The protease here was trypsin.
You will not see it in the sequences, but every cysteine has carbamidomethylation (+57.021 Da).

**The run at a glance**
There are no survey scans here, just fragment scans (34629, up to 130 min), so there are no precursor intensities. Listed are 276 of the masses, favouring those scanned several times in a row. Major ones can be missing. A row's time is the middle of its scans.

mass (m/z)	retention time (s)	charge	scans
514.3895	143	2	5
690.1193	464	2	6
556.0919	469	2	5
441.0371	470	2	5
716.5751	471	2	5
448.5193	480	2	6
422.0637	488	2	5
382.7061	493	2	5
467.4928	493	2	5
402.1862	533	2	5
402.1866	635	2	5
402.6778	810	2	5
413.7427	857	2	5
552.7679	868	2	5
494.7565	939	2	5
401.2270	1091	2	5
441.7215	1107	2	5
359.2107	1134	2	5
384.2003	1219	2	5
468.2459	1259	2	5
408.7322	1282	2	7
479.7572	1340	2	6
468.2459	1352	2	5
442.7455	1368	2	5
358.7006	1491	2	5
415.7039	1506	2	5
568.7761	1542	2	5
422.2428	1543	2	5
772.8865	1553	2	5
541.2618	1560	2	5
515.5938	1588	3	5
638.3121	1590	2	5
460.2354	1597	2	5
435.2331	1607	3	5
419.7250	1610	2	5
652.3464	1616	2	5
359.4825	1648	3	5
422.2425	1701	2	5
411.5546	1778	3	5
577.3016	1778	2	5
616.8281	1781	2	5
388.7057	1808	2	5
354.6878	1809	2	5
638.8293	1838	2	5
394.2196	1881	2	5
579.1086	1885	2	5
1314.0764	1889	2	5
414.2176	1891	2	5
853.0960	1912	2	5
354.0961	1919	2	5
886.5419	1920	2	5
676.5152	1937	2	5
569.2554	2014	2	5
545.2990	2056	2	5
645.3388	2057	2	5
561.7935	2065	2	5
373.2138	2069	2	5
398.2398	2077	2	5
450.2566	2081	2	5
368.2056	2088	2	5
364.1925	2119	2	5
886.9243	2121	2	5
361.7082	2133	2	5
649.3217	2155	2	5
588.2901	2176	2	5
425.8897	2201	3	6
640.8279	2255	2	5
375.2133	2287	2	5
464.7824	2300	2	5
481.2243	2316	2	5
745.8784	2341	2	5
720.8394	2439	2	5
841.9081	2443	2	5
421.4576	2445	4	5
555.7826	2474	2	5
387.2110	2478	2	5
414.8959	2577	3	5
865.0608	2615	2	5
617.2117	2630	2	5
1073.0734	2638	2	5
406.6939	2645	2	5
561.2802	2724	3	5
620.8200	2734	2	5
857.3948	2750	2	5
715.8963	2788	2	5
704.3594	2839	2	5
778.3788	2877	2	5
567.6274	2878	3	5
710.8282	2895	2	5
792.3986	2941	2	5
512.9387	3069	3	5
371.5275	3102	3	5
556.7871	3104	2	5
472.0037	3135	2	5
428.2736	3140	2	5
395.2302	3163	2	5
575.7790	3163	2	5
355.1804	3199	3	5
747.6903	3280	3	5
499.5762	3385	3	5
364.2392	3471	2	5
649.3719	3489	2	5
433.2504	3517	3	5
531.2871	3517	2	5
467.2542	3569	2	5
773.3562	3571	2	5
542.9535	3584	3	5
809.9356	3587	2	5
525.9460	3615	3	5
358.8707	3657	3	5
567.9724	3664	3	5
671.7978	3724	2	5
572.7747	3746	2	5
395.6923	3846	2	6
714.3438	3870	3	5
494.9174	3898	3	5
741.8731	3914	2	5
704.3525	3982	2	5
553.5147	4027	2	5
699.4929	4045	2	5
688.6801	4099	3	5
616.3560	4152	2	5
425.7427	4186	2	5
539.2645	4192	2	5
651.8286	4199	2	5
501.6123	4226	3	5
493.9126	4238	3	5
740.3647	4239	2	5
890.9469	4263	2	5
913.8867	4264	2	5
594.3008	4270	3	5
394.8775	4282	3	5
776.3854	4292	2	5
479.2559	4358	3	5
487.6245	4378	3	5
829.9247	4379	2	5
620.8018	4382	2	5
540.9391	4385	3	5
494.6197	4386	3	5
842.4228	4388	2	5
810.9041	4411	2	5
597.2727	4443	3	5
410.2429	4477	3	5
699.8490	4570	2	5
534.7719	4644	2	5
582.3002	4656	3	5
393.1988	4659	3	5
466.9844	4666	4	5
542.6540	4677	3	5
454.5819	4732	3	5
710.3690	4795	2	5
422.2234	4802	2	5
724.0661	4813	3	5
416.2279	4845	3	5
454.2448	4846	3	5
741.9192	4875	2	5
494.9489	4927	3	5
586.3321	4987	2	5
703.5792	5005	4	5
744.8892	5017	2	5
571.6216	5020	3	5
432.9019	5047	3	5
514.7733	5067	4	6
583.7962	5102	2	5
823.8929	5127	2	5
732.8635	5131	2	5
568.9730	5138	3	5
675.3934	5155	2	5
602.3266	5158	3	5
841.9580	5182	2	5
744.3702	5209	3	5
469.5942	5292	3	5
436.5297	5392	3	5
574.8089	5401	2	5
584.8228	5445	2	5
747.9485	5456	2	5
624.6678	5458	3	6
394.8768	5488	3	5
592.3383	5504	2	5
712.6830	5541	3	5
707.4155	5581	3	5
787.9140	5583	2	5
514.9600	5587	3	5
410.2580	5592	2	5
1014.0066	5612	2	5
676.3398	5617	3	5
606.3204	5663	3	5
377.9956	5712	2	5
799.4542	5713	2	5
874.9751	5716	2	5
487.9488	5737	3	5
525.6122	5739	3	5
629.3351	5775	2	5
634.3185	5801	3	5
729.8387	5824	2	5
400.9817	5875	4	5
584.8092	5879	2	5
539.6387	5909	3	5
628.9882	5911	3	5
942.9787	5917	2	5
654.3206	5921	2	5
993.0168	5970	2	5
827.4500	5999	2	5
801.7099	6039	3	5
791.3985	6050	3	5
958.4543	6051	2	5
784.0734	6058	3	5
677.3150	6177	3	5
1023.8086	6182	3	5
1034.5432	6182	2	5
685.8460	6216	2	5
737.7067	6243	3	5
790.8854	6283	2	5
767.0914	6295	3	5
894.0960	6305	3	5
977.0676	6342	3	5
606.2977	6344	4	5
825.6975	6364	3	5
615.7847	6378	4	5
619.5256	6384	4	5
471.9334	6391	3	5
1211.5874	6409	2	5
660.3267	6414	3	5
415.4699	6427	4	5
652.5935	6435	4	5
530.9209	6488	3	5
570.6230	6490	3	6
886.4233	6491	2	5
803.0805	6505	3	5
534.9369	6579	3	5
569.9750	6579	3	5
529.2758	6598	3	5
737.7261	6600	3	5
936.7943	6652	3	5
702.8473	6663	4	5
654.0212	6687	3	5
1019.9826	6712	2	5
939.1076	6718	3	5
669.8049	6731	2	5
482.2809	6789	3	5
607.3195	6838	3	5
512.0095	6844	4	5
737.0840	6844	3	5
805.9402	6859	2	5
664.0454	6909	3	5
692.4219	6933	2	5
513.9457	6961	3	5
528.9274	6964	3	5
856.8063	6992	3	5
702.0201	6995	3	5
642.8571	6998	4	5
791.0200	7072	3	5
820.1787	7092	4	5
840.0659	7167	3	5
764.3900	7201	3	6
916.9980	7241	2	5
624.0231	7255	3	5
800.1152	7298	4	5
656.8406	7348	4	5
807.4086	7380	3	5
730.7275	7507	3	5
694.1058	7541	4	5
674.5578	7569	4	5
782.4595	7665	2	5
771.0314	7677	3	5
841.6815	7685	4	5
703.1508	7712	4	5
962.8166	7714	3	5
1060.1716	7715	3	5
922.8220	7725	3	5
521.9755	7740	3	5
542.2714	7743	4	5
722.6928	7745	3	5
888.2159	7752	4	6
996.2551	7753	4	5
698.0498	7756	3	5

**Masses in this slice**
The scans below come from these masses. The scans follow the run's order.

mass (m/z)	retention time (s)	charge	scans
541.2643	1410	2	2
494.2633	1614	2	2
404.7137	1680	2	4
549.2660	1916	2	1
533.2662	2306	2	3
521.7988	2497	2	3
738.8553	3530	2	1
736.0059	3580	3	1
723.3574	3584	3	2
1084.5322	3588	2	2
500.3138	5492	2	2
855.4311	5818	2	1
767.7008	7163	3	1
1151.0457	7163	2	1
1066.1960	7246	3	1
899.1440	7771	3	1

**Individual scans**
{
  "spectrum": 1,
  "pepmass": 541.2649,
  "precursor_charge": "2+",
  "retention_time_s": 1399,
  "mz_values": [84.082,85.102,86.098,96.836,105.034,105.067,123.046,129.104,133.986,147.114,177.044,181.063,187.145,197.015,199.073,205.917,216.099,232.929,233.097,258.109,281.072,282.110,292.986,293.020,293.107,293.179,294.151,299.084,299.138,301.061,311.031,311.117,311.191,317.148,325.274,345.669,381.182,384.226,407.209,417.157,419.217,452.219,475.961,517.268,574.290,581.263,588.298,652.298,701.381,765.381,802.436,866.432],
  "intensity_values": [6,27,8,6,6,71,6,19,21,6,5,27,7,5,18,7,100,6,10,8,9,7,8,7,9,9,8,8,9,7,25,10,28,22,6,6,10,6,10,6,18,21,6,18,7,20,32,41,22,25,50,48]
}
Interpretation: SQTLAEASM[Oxidation]K
Match probability: 99%
Alternatives: none
Fragment annotation: 216.099 b2 | 802.436 y8-CH4SO | 866.432 y8 | 652.298 y6 | 588.298 y6-CH4SO | 765.381 y7 | 701.381 y7-CH4SO | 317.148 b3 | 452.219 y4 | 581.263 y5 | 129.104 y1-H2O | 517.268 y5-CH4SO | 199.073 b2-NH3 | 381.182 y3 | 299.138 b3-H2O | 86.098 L/I immonium | 294.151 y2 | 147.114 y1 | 84.082 K-NH3 immonium

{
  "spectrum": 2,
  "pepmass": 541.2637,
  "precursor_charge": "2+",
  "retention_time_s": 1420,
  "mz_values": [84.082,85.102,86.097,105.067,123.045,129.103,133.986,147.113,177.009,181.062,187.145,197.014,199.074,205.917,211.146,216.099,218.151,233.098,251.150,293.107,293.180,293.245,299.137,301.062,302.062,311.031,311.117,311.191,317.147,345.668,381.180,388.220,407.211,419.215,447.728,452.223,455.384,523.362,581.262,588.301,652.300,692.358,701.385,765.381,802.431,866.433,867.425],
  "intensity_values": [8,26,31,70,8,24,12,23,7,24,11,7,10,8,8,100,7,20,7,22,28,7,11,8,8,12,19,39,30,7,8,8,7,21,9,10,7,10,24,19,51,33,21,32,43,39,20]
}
Same precursor as scan 1 and at about the same time. Shared peaks include scan 1's b3, y1, y3, y4, y5, y6, y7 and y8.
Interpretation: SQTLAEASM[Oxidation]K
Match probability: 99%
Alternatives: none
Fragment annotation: 216.099 b2 | 652.300 y6 | 802.431 y8-CH4SO | 866.433 y8 | 765.381 y7 | 86.097 L/I immonium | 317.147 b3 | 581.262 y5 | 129.103 y1-H2O | 147.113 y1 | 701.385 y7-CH4SO | 588.301 y6-CH4SO | 299.137 b3-H2O | 199.074 b2-NH3 | 452.223 y4 | 388.220 y4-CH4SO | 381.180 y3 | 84.082 K-NH3 immonium

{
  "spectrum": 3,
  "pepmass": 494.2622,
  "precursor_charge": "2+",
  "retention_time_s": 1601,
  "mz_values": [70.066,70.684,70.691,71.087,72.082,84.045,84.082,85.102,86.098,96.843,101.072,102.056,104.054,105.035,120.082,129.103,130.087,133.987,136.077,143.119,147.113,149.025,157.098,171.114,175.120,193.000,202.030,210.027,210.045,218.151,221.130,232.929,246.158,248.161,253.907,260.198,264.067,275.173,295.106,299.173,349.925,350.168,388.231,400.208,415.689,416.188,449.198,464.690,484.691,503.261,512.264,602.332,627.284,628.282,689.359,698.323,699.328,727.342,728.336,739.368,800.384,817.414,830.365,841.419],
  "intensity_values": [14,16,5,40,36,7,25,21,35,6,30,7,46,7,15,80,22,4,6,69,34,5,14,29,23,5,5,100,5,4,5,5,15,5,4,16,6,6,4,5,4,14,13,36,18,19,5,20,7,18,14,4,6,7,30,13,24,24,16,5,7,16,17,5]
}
Interpretation: AVQSVDAAAR
Match probability: 90%
Alternatives: none
Fragment annotation: 143.119 a2 | 72.082 V immonium | 400.208 y8-H2O^2+ | 101.072 Q immonium | 689.359 y7 | 171.114 b2 | 175.120 y1 | 503.261 y5 | 817.414 y8 | 246.158 y2 | 388.231 y4 | 800.384 y8-NH3 | 84.045 Q-NH3 immonium | 299.173 b3 | 602.332 y6

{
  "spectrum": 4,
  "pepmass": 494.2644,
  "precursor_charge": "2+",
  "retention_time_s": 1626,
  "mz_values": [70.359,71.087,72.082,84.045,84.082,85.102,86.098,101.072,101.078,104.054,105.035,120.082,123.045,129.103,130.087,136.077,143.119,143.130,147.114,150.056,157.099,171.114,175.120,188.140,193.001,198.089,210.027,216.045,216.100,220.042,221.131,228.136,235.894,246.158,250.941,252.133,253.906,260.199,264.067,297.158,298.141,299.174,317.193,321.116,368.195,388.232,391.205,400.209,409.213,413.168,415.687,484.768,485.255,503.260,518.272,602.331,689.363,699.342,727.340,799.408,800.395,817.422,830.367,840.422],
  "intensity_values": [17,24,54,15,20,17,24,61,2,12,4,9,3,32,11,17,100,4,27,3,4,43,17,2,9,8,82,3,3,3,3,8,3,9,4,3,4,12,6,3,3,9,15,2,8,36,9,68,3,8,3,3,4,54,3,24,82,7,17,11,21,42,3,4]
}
Same precursor as scan 3 and at about the same time. Shared peaks include that scan's b3, y1, y2, y4, y5, y6, y7 and y8.
Interpretation: AVQSVDAAAR
Match probability: 99%
Alternatives: none
Fragment annotation: 143.119 a2 | 689.363 y7 | 400.209 y8-H2O^2+ | 101.072 Q immonium | 72.082 V immonium | 503.260 y5 | 171.114 b2 | 817.422 y8 | 388.232 y4 | 602.331 y6 | 800.395 y8-NH3 | 175.120 y1 | 317.193 y3 | 84.045 Q-NH3 immonium | 799.408 y8-H2O | 246.158 y2 | 299.174 b3 | 228.136 int VQ | 368.195 b4-H2O | 198.089 int QS-H2O | 409.213 y8^2+ | 216.100 int QS | 252.133 y5^2+

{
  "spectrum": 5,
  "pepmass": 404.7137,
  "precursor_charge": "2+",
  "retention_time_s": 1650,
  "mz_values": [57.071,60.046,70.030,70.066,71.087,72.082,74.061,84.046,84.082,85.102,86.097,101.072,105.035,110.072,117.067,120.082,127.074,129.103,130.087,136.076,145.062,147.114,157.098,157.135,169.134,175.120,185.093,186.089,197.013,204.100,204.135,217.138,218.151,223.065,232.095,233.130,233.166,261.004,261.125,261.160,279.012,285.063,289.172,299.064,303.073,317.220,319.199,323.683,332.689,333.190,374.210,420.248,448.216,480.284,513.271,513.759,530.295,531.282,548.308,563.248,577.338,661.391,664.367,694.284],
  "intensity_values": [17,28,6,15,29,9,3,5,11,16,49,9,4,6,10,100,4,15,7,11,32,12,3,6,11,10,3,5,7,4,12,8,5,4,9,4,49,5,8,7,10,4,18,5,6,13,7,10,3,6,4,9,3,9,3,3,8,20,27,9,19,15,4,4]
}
Interpretation: SGSPYLGK
Match probability: 99%
Alternatives: none
Fragment annotation: 86.097 L/I immonium | 145.062 b2 | 60.046 a1 | 577.338 y5 | 289.172 y5^2+ | 70.066 P immonium | 129.103 y1-H2O | 317.220 y3 | 147.114 y1 | 204.135 y2 | 84.082 K-NH3 immonium | 136.076 Y immonium | 323.683 y6-H2O^2+ | 117.067 a2 | 232.095 b3 | 480.284 y4 | 130.087 y1-NH3 | 204.100 a3 | 374.210 int PYL | 664.367 y6 | 332.689 y6^2+
Apparently also in the isolation window: FLQTTAK (2+, m/z 404.73): 218.151 y2 | 261.160 b2 | 319.199 y3 | 420.248 y4 | 548.308 y5 | 661.391 y6

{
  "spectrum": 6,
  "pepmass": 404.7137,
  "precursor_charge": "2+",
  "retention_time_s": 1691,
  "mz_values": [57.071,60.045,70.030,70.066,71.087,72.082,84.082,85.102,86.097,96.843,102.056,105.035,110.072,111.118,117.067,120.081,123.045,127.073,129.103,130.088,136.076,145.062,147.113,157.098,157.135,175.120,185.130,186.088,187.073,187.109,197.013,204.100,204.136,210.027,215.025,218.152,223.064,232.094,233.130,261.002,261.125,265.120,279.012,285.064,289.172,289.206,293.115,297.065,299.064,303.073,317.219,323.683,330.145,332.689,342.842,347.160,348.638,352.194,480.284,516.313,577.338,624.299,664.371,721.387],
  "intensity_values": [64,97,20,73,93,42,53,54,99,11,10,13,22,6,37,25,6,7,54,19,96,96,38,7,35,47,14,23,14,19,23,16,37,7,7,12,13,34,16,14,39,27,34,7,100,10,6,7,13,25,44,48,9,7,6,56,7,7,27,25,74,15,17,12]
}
Same precursor as scan 5. Recurring here: scan 5's y1, y2, y3, y4, y5, y5^2+, y6 and y6^2+.
Interpretation: SGSPYLGK
Match probability: 99%
Alternatives: none
Fragment annotation: 289.172 y5^2+ | 86.097 L/I immonium | 60.045 a1 | 136.076 Y immonium | 145.062 b2 | 577.338 y5 | 70.066 P immonium | 129.103 y1-H2O | 84.082 K-NH3 immonium | 323.683 y6-H2O^2+ | 317.219 y3 | 261.125 int PY | 147.113 y1 | 117.067 a2 | 204.136 y2 | 232.094 b3 | 480.284 y4 | 130.088 y1-NH3 | 187.109 y2-NH3 | 664.371 y6 | 233.130 int PY-CO | 204.100 a3 | 721.387 y7 | 332.689 y6^2+ | 352.194 y7-H2O^2+

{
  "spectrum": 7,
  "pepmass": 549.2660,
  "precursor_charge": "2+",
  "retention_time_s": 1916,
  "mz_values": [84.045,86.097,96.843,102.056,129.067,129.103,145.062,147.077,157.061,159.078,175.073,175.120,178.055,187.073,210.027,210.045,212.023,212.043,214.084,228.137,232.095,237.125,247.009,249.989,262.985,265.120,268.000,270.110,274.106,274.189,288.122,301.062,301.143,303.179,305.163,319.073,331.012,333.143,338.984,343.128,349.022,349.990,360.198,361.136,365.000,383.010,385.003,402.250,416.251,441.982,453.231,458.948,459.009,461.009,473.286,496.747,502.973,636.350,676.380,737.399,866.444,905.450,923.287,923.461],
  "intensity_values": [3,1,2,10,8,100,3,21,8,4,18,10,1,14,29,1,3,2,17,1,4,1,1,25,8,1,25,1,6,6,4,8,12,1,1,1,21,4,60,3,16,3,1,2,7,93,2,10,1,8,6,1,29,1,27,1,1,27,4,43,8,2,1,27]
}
Interpretation: SSGETYAQVR
Match probability: 99%
Alternatives: none
Fragment annotation: 737.399 y6 | 636.350 y5 | 923.461 y8 | 473.286 y4 | 147.077 a2 | 175.073 b2 | 214.084 b3-H2O | 175.120 y1 | 102.056 E immonium | 402.250 y3 | 157.061 b2-H2O | 866.444 y7 | 274.189 y2 | 453.231 y8-H2O^2+ | 274.106 int SGE | 232.095 b3 | 288.122 int GET | 333.143 a4 | 84.045 E-H2O immonium | 343.128 b4-H2O | 361.136 b4 | 905.450 y8-H2O | 270.110 int GET-H2O | 360.198 y6-H2O^2+ | 496.747 y9-H2O^2+

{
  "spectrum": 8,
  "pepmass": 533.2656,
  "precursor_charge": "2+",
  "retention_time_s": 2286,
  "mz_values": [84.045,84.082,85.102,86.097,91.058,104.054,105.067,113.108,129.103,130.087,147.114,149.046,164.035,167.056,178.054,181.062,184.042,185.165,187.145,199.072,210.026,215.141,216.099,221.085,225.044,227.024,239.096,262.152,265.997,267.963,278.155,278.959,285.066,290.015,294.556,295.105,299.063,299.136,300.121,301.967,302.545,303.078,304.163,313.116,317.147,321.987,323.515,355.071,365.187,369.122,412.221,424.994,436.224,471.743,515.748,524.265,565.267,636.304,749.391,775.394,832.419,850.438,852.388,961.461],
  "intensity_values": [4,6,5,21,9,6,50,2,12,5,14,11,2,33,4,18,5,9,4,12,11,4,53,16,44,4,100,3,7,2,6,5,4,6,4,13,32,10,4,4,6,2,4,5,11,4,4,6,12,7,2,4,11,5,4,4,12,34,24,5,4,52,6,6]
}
Relative to scan 2, this peptide measures about 16.00 Da lighter. The peaks in common include scan 2's b2, b3 and y1. Shifted by that mass: scan 2's y3 to 365.187, y4 to 436.224, y5 to 565.267, y6 to 636.304, y7 to 749.391.
Interpretation: SQTLAEASMK
Match probability: 99%
Alternatives: none
Fragment annotation: 216.099 b2 | 850.438 y8 | 636.304 y6 | 749.391 y7 | 86.097 L/I immonium | 147.114 y1 | 365.187 y3 | 565.267 y5 | 129.103 y1-H2O | 199.072 b2-NH3 | 436.224 y4 | 317.147 b3 | 299.136 b3-H2O | 84.082 K-NH3 immonium | 278.155 y2 | 104.054 M immonium | 130.087 y1-NH3 | 300.121 b3-NH3 | 524.265 prec-H2O^2+ | 84.045 E-H2O immonium | 412.221 b4-H2O

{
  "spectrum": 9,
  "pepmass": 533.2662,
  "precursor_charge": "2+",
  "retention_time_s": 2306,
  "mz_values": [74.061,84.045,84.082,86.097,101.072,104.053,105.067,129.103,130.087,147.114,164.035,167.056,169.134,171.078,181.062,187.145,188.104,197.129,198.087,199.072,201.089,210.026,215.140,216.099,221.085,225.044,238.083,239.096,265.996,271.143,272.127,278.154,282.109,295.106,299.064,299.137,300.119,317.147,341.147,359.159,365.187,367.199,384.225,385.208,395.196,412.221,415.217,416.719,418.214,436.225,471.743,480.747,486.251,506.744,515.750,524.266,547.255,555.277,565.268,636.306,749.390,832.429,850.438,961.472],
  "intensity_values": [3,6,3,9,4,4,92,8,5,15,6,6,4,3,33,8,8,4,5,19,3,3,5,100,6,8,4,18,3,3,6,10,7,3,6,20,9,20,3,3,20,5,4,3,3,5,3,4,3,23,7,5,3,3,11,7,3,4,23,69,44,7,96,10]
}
The same precursor as scan 8 and at about the same time. Shared peaks include that scan's y1, y2, y3, y4, y5, y6, y7 and y8.
Interpretation: SQTLAEASMK
Match probability: 99%
Alternatives: none
Fragment annotation: 216.099 b2 | 850.438 y8 | 636.306 y6 | 749.390 y7 | 565.268 y5 | 436.225 y4 | 365.187 y3 | 299.137 b3-H2O | 317.147 b3 | 199.072 b2-NH3 | 147.114 y1 | 278.154 y2 | 961.472 y9-NH3 | 86.097 L/I immonium | 300.119 b3-NH3 | 187.145 int TL-CO | 129.103 y1-H2O | 188.104 a2 | 832.429 y8-H2O | 524.266 prec-H2O^2+ | 84.045 E-H2O immonium | 272.127 int AEA | 130.087 y1-NH3 | 215.140 int TL | 198.087 b2-H2O | 412.221 b4-H2O | 480.747 y9-H2O^2+ | 104.053 M immonium | 197.129 int TL-H2O | 416.719 y8-H2O^2+ | 101.072 Q immonium | 84.082 K-NH3 immonium | 201.089 int AE | 359.159 int AEAS | 547.255 y5-H2O | 385.208 int LAEA | 418.214 y4-H2O | 74.061 T immonium

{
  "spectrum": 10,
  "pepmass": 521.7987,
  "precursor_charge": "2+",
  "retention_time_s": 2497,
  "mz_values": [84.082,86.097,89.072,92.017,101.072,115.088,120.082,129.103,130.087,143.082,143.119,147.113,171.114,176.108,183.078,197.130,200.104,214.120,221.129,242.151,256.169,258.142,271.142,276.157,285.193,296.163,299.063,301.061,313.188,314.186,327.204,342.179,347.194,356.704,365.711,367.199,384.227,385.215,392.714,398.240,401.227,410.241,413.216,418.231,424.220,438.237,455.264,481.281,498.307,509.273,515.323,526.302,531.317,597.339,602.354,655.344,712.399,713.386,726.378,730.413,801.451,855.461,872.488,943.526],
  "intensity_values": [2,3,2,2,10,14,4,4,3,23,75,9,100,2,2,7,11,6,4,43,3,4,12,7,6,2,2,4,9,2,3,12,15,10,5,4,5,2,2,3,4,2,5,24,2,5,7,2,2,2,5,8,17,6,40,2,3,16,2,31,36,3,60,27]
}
Interpretation: VAAAQALAAEK
Match probability: 99%
Alternatives: none
Fragment annotation: 171.114 b2 | 143.119 a2 | 872.488 y9 | 242.151 b3 | 602.354 y6 | 801.451 y8 | 730.413 y7 | 943.526 y10 | 418.231 y4 | 143.082 int AA | 531.317 y5 | 713.386 y7-NH3 | 347.194 y3 | 115.088 int AA-CO | 271.142 int AAQ | 342.179 int AAAQ | 200.104 int AQ | 101.072 Q immonium | 356.704 y7-H2O^2+ | 147.113 y1 | 313.188 b4 | 276.157 y2 | 214.120 int AAA | 285.193 a4 | 365.711 y7^2+ | 384.227 int AQAL | 129.103 y1-H2O | 401.227 y8^2+ | 256.169 int ALA | 712.399 y7-H2O | 327.204 int ALAA | 130.087 y1-NH3 | 86.097 L/I immonium | 855.461 y9-NH3 | 392.714 y8-NH3^2+ | 84.082 K-NH3 immonium | 424.220 b5-NH3

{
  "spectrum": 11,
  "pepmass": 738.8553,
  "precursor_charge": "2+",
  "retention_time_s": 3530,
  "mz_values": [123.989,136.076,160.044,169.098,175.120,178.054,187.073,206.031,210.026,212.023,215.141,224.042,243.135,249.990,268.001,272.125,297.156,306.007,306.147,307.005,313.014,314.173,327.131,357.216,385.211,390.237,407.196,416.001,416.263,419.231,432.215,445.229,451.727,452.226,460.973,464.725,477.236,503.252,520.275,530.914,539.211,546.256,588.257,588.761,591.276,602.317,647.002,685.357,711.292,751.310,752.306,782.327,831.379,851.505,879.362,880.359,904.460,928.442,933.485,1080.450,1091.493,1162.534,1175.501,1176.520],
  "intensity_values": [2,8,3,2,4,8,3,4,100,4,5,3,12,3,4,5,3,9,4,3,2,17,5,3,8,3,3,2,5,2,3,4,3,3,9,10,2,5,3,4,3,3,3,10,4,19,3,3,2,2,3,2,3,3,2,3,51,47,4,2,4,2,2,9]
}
Interpretation: no peptide assigned

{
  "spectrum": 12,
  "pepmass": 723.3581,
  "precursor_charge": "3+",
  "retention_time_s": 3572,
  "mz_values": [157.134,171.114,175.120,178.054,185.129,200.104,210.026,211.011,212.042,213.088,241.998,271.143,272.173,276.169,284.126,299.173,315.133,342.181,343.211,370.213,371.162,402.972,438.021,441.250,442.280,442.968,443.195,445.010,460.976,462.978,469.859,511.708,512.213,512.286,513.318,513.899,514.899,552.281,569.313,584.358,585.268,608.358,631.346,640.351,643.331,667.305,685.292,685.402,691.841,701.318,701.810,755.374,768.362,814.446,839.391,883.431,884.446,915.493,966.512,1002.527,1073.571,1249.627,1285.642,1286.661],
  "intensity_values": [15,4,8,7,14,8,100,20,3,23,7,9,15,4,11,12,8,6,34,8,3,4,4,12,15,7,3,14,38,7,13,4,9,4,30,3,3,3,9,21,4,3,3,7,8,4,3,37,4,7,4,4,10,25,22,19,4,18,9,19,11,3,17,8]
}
Interpretation: VAQAAQADQPDASTETAAVAPR
Match probability: 99%
Alternatives: none
Fragment annotation: 685.402 y7 | 343.211 y3 | 513.318 y5 | 814.446 y8 | 213.088 int PD | 584.358 y6 | 883.431 b9 | 1002.527 y10 | 915.493 y9 | 1285.642 y13 | 442.280 y4 | 272.173 y2 | 441.250 b5 | 299.173 b3 | 284.126 int PDA | 1073.571 y11 | 569.313 b6 | 271.143 int AQA | 370.213 b4 | 200.104 int AQ | 175.120 y1 | 315.133 int QAD | 643.331 y13^2+ | 640.351 b7 | 342.181 int AQAA | 755.374 b8 | 171.114 b2 | 552.281 b6-NH3

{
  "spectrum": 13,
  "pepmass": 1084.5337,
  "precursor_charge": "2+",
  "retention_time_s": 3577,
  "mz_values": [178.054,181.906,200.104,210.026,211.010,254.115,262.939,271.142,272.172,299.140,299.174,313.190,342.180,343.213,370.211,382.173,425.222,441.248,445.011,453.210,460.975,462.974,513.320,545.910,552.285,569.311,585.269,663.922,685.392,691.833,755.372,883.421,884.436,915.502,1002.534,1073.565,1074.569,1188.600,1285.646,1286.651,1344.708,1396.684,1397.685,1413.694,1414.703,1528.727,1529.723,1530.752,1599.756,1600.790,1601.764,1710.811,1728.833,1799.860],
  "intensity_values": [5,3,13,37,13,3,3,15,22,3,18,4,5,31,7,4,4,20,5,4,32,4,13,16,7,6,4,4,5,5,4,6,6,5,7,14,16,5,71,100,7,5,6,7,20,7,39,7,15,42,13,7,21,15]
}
Same neutral mass as scan 12, in a different charge state and at about the same time. The peaks in common include scan 12's y2, y3, y5, y7, y9, y10, y11 and y13.
Interpretation: VAQAAQADQPDASTETAAVAPR
Match probability: 99%
Alternatives: none
Fragment annotation: 1286.651 y13 iso1 | 1285.646 y13 | 343.213 y3 | 272.172 y2 | 441.248 b5 | 299.174 b3 | 1074.569 y11 iso1 | 271.142 int AQA | 1599.756 y16 | 1073.565 y11 | 513.320 y5 | 370.211 b4 | 1413.694 y14 | 1002.534 y10 | 1710.811 y17-NH3 | 1528.727 y15 | 552.285 b6-NH3 | 1397.685 y14-NH3 iso1 | 883.421 b9 | 569.311 b6 | 1396.684 y14-NH3 | 915.502 y9 | 1188.600 y12 | 342.180 int AQAA | 685.392 y7 | 313.190 int AAVA | 755.372 b8

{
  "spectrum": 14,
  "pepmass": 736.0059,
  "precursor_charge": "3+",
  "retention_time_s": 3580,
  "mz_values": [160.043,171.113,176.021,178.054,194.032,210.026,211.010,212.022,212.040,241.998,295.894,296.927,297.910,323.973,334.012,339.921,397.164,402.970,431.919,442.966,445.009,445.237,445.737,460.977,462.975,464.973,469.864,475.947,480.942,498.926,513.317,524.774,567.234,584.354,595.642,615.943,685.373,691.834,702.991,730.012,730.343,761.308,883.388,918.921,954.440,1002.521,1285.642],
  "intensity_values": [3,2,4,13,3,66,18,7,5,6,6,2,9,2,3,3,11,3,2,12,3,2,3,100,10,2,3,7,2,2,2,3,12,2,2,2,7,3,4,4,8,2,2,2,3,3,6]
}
Interpretation: VAQAAQADQPDASTETAAVAPR plus a calcium ion in place of two protons (+37.947 Da), site not determined
Match probability: 40%
Alternatives: none
Fragment annotation: 730.343 prec-NH3^3+ | 1285.642 y13 | 730.012 prec-H2O^3+ | 954.440 y19^2+ | 1002.521 y10 | 918.921 y18^2+ | 513.317 y5 | 584.354 y6 | 883.388 y17^2+ | 171.113 b2

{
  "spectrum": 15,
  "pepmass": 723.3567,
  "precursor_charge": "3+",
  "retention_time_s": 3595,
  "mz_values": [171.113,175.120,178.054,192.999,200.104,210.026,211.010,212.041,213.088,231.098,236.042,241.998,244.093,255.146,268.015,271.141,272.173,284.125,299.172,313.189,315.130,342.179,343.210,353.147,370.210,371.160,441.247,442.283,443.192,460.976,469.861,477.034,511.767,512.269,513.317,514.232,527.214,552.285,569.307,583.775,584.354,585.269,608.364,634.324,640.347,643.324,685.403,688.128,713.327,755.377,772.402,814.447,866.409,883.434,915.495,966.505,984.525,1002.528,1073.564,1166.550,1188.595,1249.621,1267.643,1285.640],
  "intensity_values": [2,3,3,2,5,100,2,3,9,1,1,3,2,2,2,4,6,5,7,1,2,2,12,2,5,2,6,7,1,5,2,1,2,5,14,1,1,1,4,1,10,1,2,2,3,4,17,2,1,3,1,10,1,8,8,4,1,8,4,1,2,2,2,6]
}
The same precursor as scan 12 and at about the same time. The peaks in common include scan 12's y6, y7, y8, y9, y10, y11, y13 and y13^2+.
Interpretation: VAQAAQADQPDASTETAAVAPR
Match probability: 99%
Alternatives: none
Fragment annotation: 685.403 y7 | 513.317 y5 | 343.210 y3 | 584.354 y6 | 814.447 y8 | 213.088 int PD | 1002.528 y10 | 883.434 b9 | 915.495 y9 | 299.172 b3 | 442.283 y4 | 272.173 y2 | 1285.640 y13 | 441.247 b5 | 284.125 int PDA | 370.210 b4 | 200.104 int AQ | 1073.564 y11 | 569.307 b6 | 271.141 int AQA | 643.324 y13^2+ | 640.347 b7 | 175.120 y1 | 755.377 b8 | 1267.643 y13-H2O | 342.179 int AQAA | 171.113 b2 | 255.146 y2-NH3 | 1188.595 y12 | 315.130 int QAD | 244.093 int DQ | 371.160 int PDAS | 634.324 y13-H2O^2+ | 866.409 b9-NH3 | 443.192 int QADQ | 313.189 int AAVA | 984.525 y10-H2O | 1166.550 b12 | 552.285 b6-NH3 | 231.098 int TE

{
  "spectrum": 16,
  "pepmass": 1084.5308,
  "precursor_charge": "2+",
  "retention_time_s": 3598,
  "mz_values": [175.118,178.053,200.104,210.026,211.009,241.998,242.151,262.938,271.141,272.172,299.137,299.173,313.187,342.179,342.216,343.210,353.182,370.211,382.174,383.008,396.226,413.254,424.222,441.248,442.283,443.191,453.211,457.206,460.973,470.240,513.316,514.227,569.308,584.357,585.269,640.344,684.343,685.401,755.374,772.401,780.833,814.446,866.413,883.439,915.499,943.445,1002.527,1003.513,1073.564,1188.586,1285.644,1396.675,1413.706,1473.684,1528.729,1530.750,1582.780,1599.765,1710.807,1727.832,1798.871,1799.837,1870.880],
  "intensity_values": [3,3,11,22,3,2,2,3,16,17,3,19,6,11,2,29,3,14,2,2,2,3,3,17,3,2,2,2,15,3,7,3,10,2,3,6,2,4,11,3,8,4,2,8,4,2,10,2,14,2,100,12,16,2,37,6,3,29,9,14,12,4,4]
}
Same neutral mass as scan 15, in a different charge state and at about the same time. Recurring here: that scan's y6, y7, y8, y9, y10, y11, y12 and y13.
Interpretation: VAQAAQADQPDASTETAAVAPR
Match probability: 99%
Alternatives: none
Fragment annotation: 1285.644 y13 | 1528.729 y15 | 343.210 y3 | 1599.765 y16 | 299.173 b3 | 272.172 y2 | 441.248 b5 | 1413.706 y14 | 271.141 int AQA | 1073.564 y11 | 370.211 b4 | 1727.832 y17 | 1798.871 y18 | 1396.675 y14-NH3 | 755.374 b8 | 200.104 int AQ | 342.179 int AQAA | 1002.527 y10 | 569.308 b6 | 1710.807 y17-NH3 | 883.439 b9 | 513.316 y5 | 640.344 b7 | 313.187 int AAVA | 685.401 y7 | 814.446 y8 | 915.499 y9 | 413.254 a5 | 175.118 y1 | 353.182 b4-NH3 | 424.222 b5-NH3 | 442.283 y4 | 1188.586 y12 | 242.151 int AAV | 866.413 b9-NH3 | 342.216 a4 | 584.357 y6 | 443.191 int QADQ

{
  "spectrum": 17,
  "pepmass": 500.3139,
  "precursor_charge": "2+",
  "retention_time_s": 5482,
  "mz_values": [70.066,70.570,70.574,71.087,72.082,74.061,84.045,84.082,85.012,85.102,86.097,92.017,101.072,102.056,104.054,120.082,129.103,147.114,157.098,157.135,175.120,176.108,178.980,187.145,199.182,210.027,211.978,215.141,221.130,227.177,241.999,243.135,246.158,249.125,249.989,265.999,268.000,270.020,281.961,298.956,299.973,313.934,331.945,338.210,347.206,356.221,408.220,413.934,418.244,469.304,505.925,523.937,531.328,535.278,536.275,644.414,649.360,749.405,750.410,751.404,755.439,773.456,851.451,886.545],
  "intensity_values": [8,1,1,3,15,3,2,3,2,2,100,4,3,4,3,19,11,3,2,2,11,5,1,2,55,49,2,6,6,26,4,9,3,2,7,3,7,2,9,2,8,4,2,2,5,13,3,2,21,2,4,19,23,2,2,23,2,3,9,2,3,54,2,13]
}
Interpretation: ILELLATAR
Match probability: 99%
Alternatives: none
Fragment annotation: 86.097 L/I immonium | 199.182 a2 | 773.456 y7 | 227.177 b2 | 531.328 y5 | 644.414 y6 | 418.244 y4 | 886.545 y8 | 356.221 b3 | 175.120 y1 | 243.135 int LE | 215.141 int LE-CO | 347.206 y3 | 102.056 E immonium | 755.439 y7-H2O | 74.061 T immonium | 246.158 y2 | 84.045 E-H2O immonium | 469.304 b4 | 338.210 b3-H2O

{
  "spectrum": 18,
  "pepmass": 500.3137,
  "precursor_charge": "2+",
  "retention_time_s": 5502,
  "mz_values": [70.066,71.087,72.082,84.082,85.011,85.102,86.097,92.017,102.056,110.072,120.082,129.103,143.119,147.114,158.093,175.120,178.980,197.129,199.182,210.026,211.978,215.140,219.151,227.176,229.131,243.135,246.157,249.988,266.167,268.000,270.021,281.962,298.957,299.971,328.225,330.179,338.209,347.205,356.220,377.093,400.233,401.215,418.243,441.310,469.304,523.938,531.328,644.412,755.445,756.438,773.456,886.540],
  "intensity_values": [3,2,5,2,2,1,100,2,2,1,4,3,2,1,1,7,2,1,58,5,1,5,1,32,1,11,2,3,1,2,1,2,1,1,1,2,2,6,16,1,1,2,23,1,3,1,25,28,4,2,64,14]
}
Same precursor as scan 17 and at about the same time. Shared peaks include that scan's y1, y2, y3, y4, y5, y6, y7 and y8.
Interpretation: ILELLATAR
Match probability: 99%
Alternatives: none
Fragment annotation: 86.097 L/I immonium | 773.456 y7 | 199.182 a2 | 227.176 b2 | 644.412 y6 | 531.328 y5 | 418.243 y4 | 356.220 b3 | 886.540 y8 | 243.135 int LE | 175.120 y1 | 347.205 y3 | 215.140 int LE-CO | 755.445 y7-H2O | 469.304 b4 | 246.157 y2 | 338.209 b3-H2O | 401.215 y4-NH3 | 330.179 y3-NH3 | 102.056 E immonium | 400.233 y4-H2O | 229.131 y2-NH3 | 441.310 a4 | 266.167 y5^2+ | 158.093 y1-NH3 | 328.225 a3

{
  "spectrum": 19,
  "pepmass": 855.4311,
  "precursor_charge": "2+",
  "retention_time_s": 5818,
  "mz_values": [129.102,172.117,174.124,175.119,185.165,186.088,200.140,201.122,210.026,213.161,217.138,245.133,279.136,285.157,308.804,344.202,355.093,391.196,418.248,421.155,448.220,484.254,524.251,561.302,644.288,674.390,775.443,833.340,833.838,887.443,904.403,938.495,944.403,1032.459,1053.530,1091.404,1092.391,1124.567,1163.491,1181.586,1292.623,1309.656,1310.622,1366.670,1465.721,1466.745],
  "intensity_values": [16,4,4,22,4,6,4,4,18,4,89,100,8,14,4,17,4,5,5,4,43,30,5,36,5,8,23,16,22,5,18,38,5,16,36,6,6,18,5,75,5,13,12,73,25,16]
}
Interpretation: MLVGQGADYTILGSER
Match probability: 99%
Alternatives: none
Fragment annotation: 245.133 b2 | 217.138 a2 | 1181.586 y11 | 1366.670 y13 | 448.220 y4 | 938.495 y8 | 1053.530 y9 | 561.302 y5 | 1465.721 y14 | 775.443 y7 | 175.119 y1 | 1124.567 y10 | 344.202 b3 | 285.157 int VGQ | 1309.656 y12 | 674.390 y6 | 186.088 int GQ | 1292.623 y12-NH3 | 391.196 y3 | 213.161 int LV | 185.165 int LV-CO

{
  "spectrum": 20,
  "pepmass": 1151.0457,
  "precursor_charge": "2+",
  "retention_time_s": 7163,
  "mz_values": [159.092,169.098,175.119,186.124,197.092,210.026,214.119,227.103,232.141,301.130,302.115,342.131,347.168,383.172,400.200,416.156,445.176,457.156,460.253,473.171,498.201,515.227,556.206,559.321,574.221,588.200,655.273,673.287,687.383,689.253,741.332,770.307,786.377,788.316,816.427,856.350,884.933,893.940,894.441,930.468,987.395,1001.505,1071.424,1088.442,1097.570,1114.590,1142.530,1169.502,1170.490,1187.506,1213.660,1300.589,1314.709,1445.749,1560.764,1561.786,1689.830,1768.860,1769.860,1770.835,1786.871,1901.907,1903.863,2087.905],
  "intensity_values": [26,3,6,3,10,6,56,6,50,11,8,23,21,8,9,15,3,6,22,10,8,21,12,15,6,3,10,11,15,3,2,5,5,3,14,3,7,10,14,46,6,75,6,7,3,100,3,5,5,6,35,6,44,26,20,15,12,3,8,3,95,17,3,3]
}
Interpretation: VNWDPEDMTVLANEQVIDGR
Match probability: 99%
Alternatives: none
Fragment annotation: 1114.590 y10 | 1786.871 y16 | 1001.505 y9 | 214.119 b2 | 232.141 y2 | 930.468 y8 | 1314.709 y12 | 1213.660 y11 | 159.092 W immonium | 1445.749 y13 | 342.131 int DPE | 460.253 y4 | 515.227 b4 | 347.168 y3 | 1560.764 y14 | 1901.907 y17 | 559.321 y5 | 416.156 int NWD | 687.383 y6 | 816.427 y7 | 894.441 y16^2+ iso1 | 1689.830 y15 | 301.130 int NW | 673.287 int PEDMTV | 473.171 int PEDM | 197.092 b2-NH3 | 893.940 y16^2+ | 400.200 b3 | 498.201 b4-NH3 | 383.172 b3-NH3 | 1769.860 y16-NH3 | 302.115 int WD | 884.933 y16-H2O^2+ | 1088.442 b9 | 574.221 int PEDMT | 227.103 int PE | 1187.506 b10 | 1071.424 b9-NH3 | 987.395 b8 | 175.119 y1 | 457.156 int DPED | 1300.589 b11 | 1169.502 b10-H2O | 1170.490 b10-NH3 | 1142.530 prec-NH3^2+ | 856.350 b7 | 186.124 a2 | 1768.860 y16-H2O | 1097.570 y10-NH3 | 741.332 b6

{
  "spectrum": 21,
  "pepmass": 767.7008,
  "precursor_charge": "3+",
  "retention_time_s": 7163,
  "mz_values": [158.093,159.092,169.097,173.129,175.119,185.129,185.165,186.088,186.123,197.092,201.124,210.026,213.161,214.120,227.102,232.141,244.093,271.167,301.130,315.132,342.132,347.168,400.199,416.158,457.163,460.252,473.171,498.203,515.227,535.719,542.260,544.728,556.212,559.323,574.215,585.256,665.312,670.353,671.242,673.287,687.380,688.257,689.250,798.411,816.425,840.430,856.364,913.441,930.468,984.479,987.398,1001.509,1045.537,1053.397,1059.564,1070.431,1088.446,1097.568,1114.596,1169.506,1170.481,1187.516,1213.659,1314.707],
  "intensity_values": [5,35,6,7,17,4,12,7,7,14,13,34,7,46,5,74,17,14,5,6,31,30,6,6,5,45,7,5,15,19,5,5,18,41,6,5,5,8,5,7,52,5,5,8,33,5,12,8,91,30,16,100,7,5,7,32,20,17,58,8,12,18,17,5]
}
Same neutral mass as scan 20, in a different charge state and at about the same time. The peaks in common include that scan's y5, y6, y7, y8, y9, y10, y11 and y12.
Interpretation: VNWDPEDMTVLANEQVIDGR
Match probability: 99%
Alternatives: none
Fragment annotation: 1001.509 y9 | 930.468 y8 | 232.141 y2 | 1114.596 y10 | 687.380 y6 | 214.120 b2 | 460.252 y4 | 559.323 y5 | 159.092 W immonium | 816.425 y7 | 1070.431 b9-H2O | 342.132 int DPE | 347.168 y3 | 984.479 y9-NH3 | 1088.446 b9 | 1187.516 b10 | 1213.659 y11 | 175.119 y1 | 244.093 int NE | 1097.568 y10-NH3 | 987.398 b8 | 515.227 b4 | 197.092 b2-NH3 | 201.124 int TV | 1170.481 b10-NH3 | 856.364 b7 | 185.165 int VL-CO | 798.411 y7-H2O | 1169.506 b10-H2O | 670.353 y6-NH3 | 913.441 y8-NH3 | 186.088 int AN | 213.161 int VL | 186.123 a2 | 673.287 int PEDMTV | 173.129 int TV-CO | 473.171 int PEDM | 400.199 b3 | 315.132 int ANE | 416.158 int NWD | 301.130 int NW | 158.093 y1-NH3 | 1314.707 y12 | 498.203 b4-NH3 | 227.102 int PE | 185.129 int LA

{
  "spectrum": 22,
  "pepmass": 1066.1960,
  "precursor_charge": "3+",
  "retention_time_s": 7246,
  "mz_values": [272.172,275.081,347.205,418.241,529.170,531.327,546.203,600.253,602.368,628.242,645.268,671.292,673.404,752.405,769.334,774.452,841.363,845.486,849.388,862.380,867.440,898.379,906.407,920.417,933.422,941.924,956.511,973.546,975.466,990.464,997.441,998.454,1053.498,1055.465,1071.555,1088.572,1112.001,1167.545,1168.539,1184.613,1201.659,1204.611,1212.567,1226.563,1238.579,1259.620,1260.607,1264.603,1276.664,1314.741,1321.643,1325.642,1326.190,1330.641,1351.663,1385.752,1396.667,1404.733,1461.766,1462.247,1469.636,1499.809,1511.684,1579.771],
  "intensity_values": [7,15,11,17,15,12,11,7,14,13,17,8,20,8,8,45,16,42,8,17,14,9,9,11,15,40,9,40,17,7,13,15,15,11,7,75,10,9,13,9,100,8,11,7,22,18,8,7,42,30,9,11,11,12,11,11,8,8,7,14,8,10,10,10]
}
Interpretation: NCN[Deamidated]GVVPQRGELADADNAILDQATAALATAR
Match probability: 75%
Alternatives: none
Fragment annotation: 1201.659 y12 | 1088.572 y11 | 774.452 y8 | 845.486 y9 | 1276.664 y25^2+ | 941.924 b18^2+ | 973.546 y10 | 1314.741 y13 | 673.404 y7 | 645.268 b6 | 418.241 y4 | 529.170 b5-NH3 | 933.422 b18-NH3^2+ | 275.081 b2 | 998.454 b19^2+ | 602.368 y6 | 628.242 b6-NH3 | 531.327 y5 | 1325.642 b12 | 1326.190 y26^2+ | 546.203 b5 | 347.205 y3 | 1212.567 b11 | 1385.752 y14 | 1511.684 b14 | 1499.809 y15 | 906.407 b17^2+ | 1184.613 y12-NH3 | 1167.545 b22-H2O^2+ | 956.511 y10-NH3 | 849.388 b16^2+ | 1396.667 b13 | 1461.766 y29^2+ | 1071.555 y11-NH3

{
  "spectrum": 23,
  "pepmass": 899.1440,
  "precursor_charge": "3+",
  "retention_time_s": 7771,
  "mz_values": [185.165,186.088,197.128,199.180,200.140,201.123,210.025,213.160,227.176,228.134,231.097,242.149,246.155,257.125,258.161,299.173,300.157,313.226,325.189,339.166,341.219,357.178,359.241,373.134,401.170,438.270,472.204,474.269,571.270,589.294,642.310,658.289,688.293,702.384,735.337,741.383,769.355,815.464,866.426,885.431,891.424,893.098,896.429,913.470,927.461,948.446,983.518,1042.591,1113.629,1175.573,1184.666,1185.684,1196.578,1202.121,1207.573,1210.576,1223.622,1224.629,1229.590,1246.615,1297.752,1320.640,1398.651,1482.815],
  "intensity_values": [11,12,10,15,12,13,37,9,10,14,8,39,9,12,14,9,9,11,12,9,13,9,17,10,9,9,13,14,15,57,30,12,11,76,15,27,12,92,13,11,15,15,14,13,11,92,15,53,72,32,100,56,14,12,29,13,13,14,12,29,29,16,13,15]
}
Interpretation: AVAVDDAVWNTAGGAIAANLLLDDIAR
Match probability: 99%
Alternatives: none
Fragment annotation: 1184.666 y11 | 815.464 y7 | 702.384 y6 | 1113.629 y10 | 589.294 y5 | 1042.591 y9 | 242.149 b3 | 642.310 b7 | 1297.752 y12 | 741.383 b8 | 359.241 y3 | 199.180 int LL-CO | 571.270 b6 | 228.134 int NL | 474.269 y4 | 341.219 b4 | 200.140 int NL-CO | 186.088 int AN | 257.125 int AAN | 927.461 b9 | 313.226 a4 | 227.176 int LL | 401.170 int AVDD | 299.173 int ANL | 246.155 y2 | 300.157 int DIA

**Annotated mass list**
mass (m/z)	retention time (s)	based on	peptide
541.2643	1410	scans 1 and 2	SQTLAEASM[Oxidation]K
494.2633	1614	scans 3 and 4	AVQSVDAAAR
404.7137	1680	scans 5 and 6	SGSPYLGK
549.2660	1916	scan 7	SSGETYAQVR
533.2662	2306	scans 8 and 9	SQTLAEASMK
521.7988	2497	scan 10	VAAAQALAAEK
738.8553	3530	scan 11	no label
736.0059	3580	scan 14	VAQAAQADQPDASTETAAVAPR plus a calcium ion in place of two protons (+37.947 Da), site not determined (only a guess)
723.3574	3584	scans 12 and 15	VAQAAQADQPDASTETAAVAPR
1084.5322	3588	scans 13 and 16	VAQAAQADQPDASTETAAVAPR
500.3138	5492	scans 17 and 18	ILELLATAR
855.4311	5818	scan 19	MLVGQGADYTILGSER
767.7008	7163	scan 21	VNWDPEDMTVLANEQVIDGR
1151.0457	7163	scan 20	VNWDPEDMTVLANEQVIDGR
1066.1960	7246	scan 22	NCN[Deamidated]GVVPQRGELADADNAILDQATAALATAR (uncertain)
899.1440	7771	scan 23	AVAVDDAVWNTAGGAIAANLLLDDIAR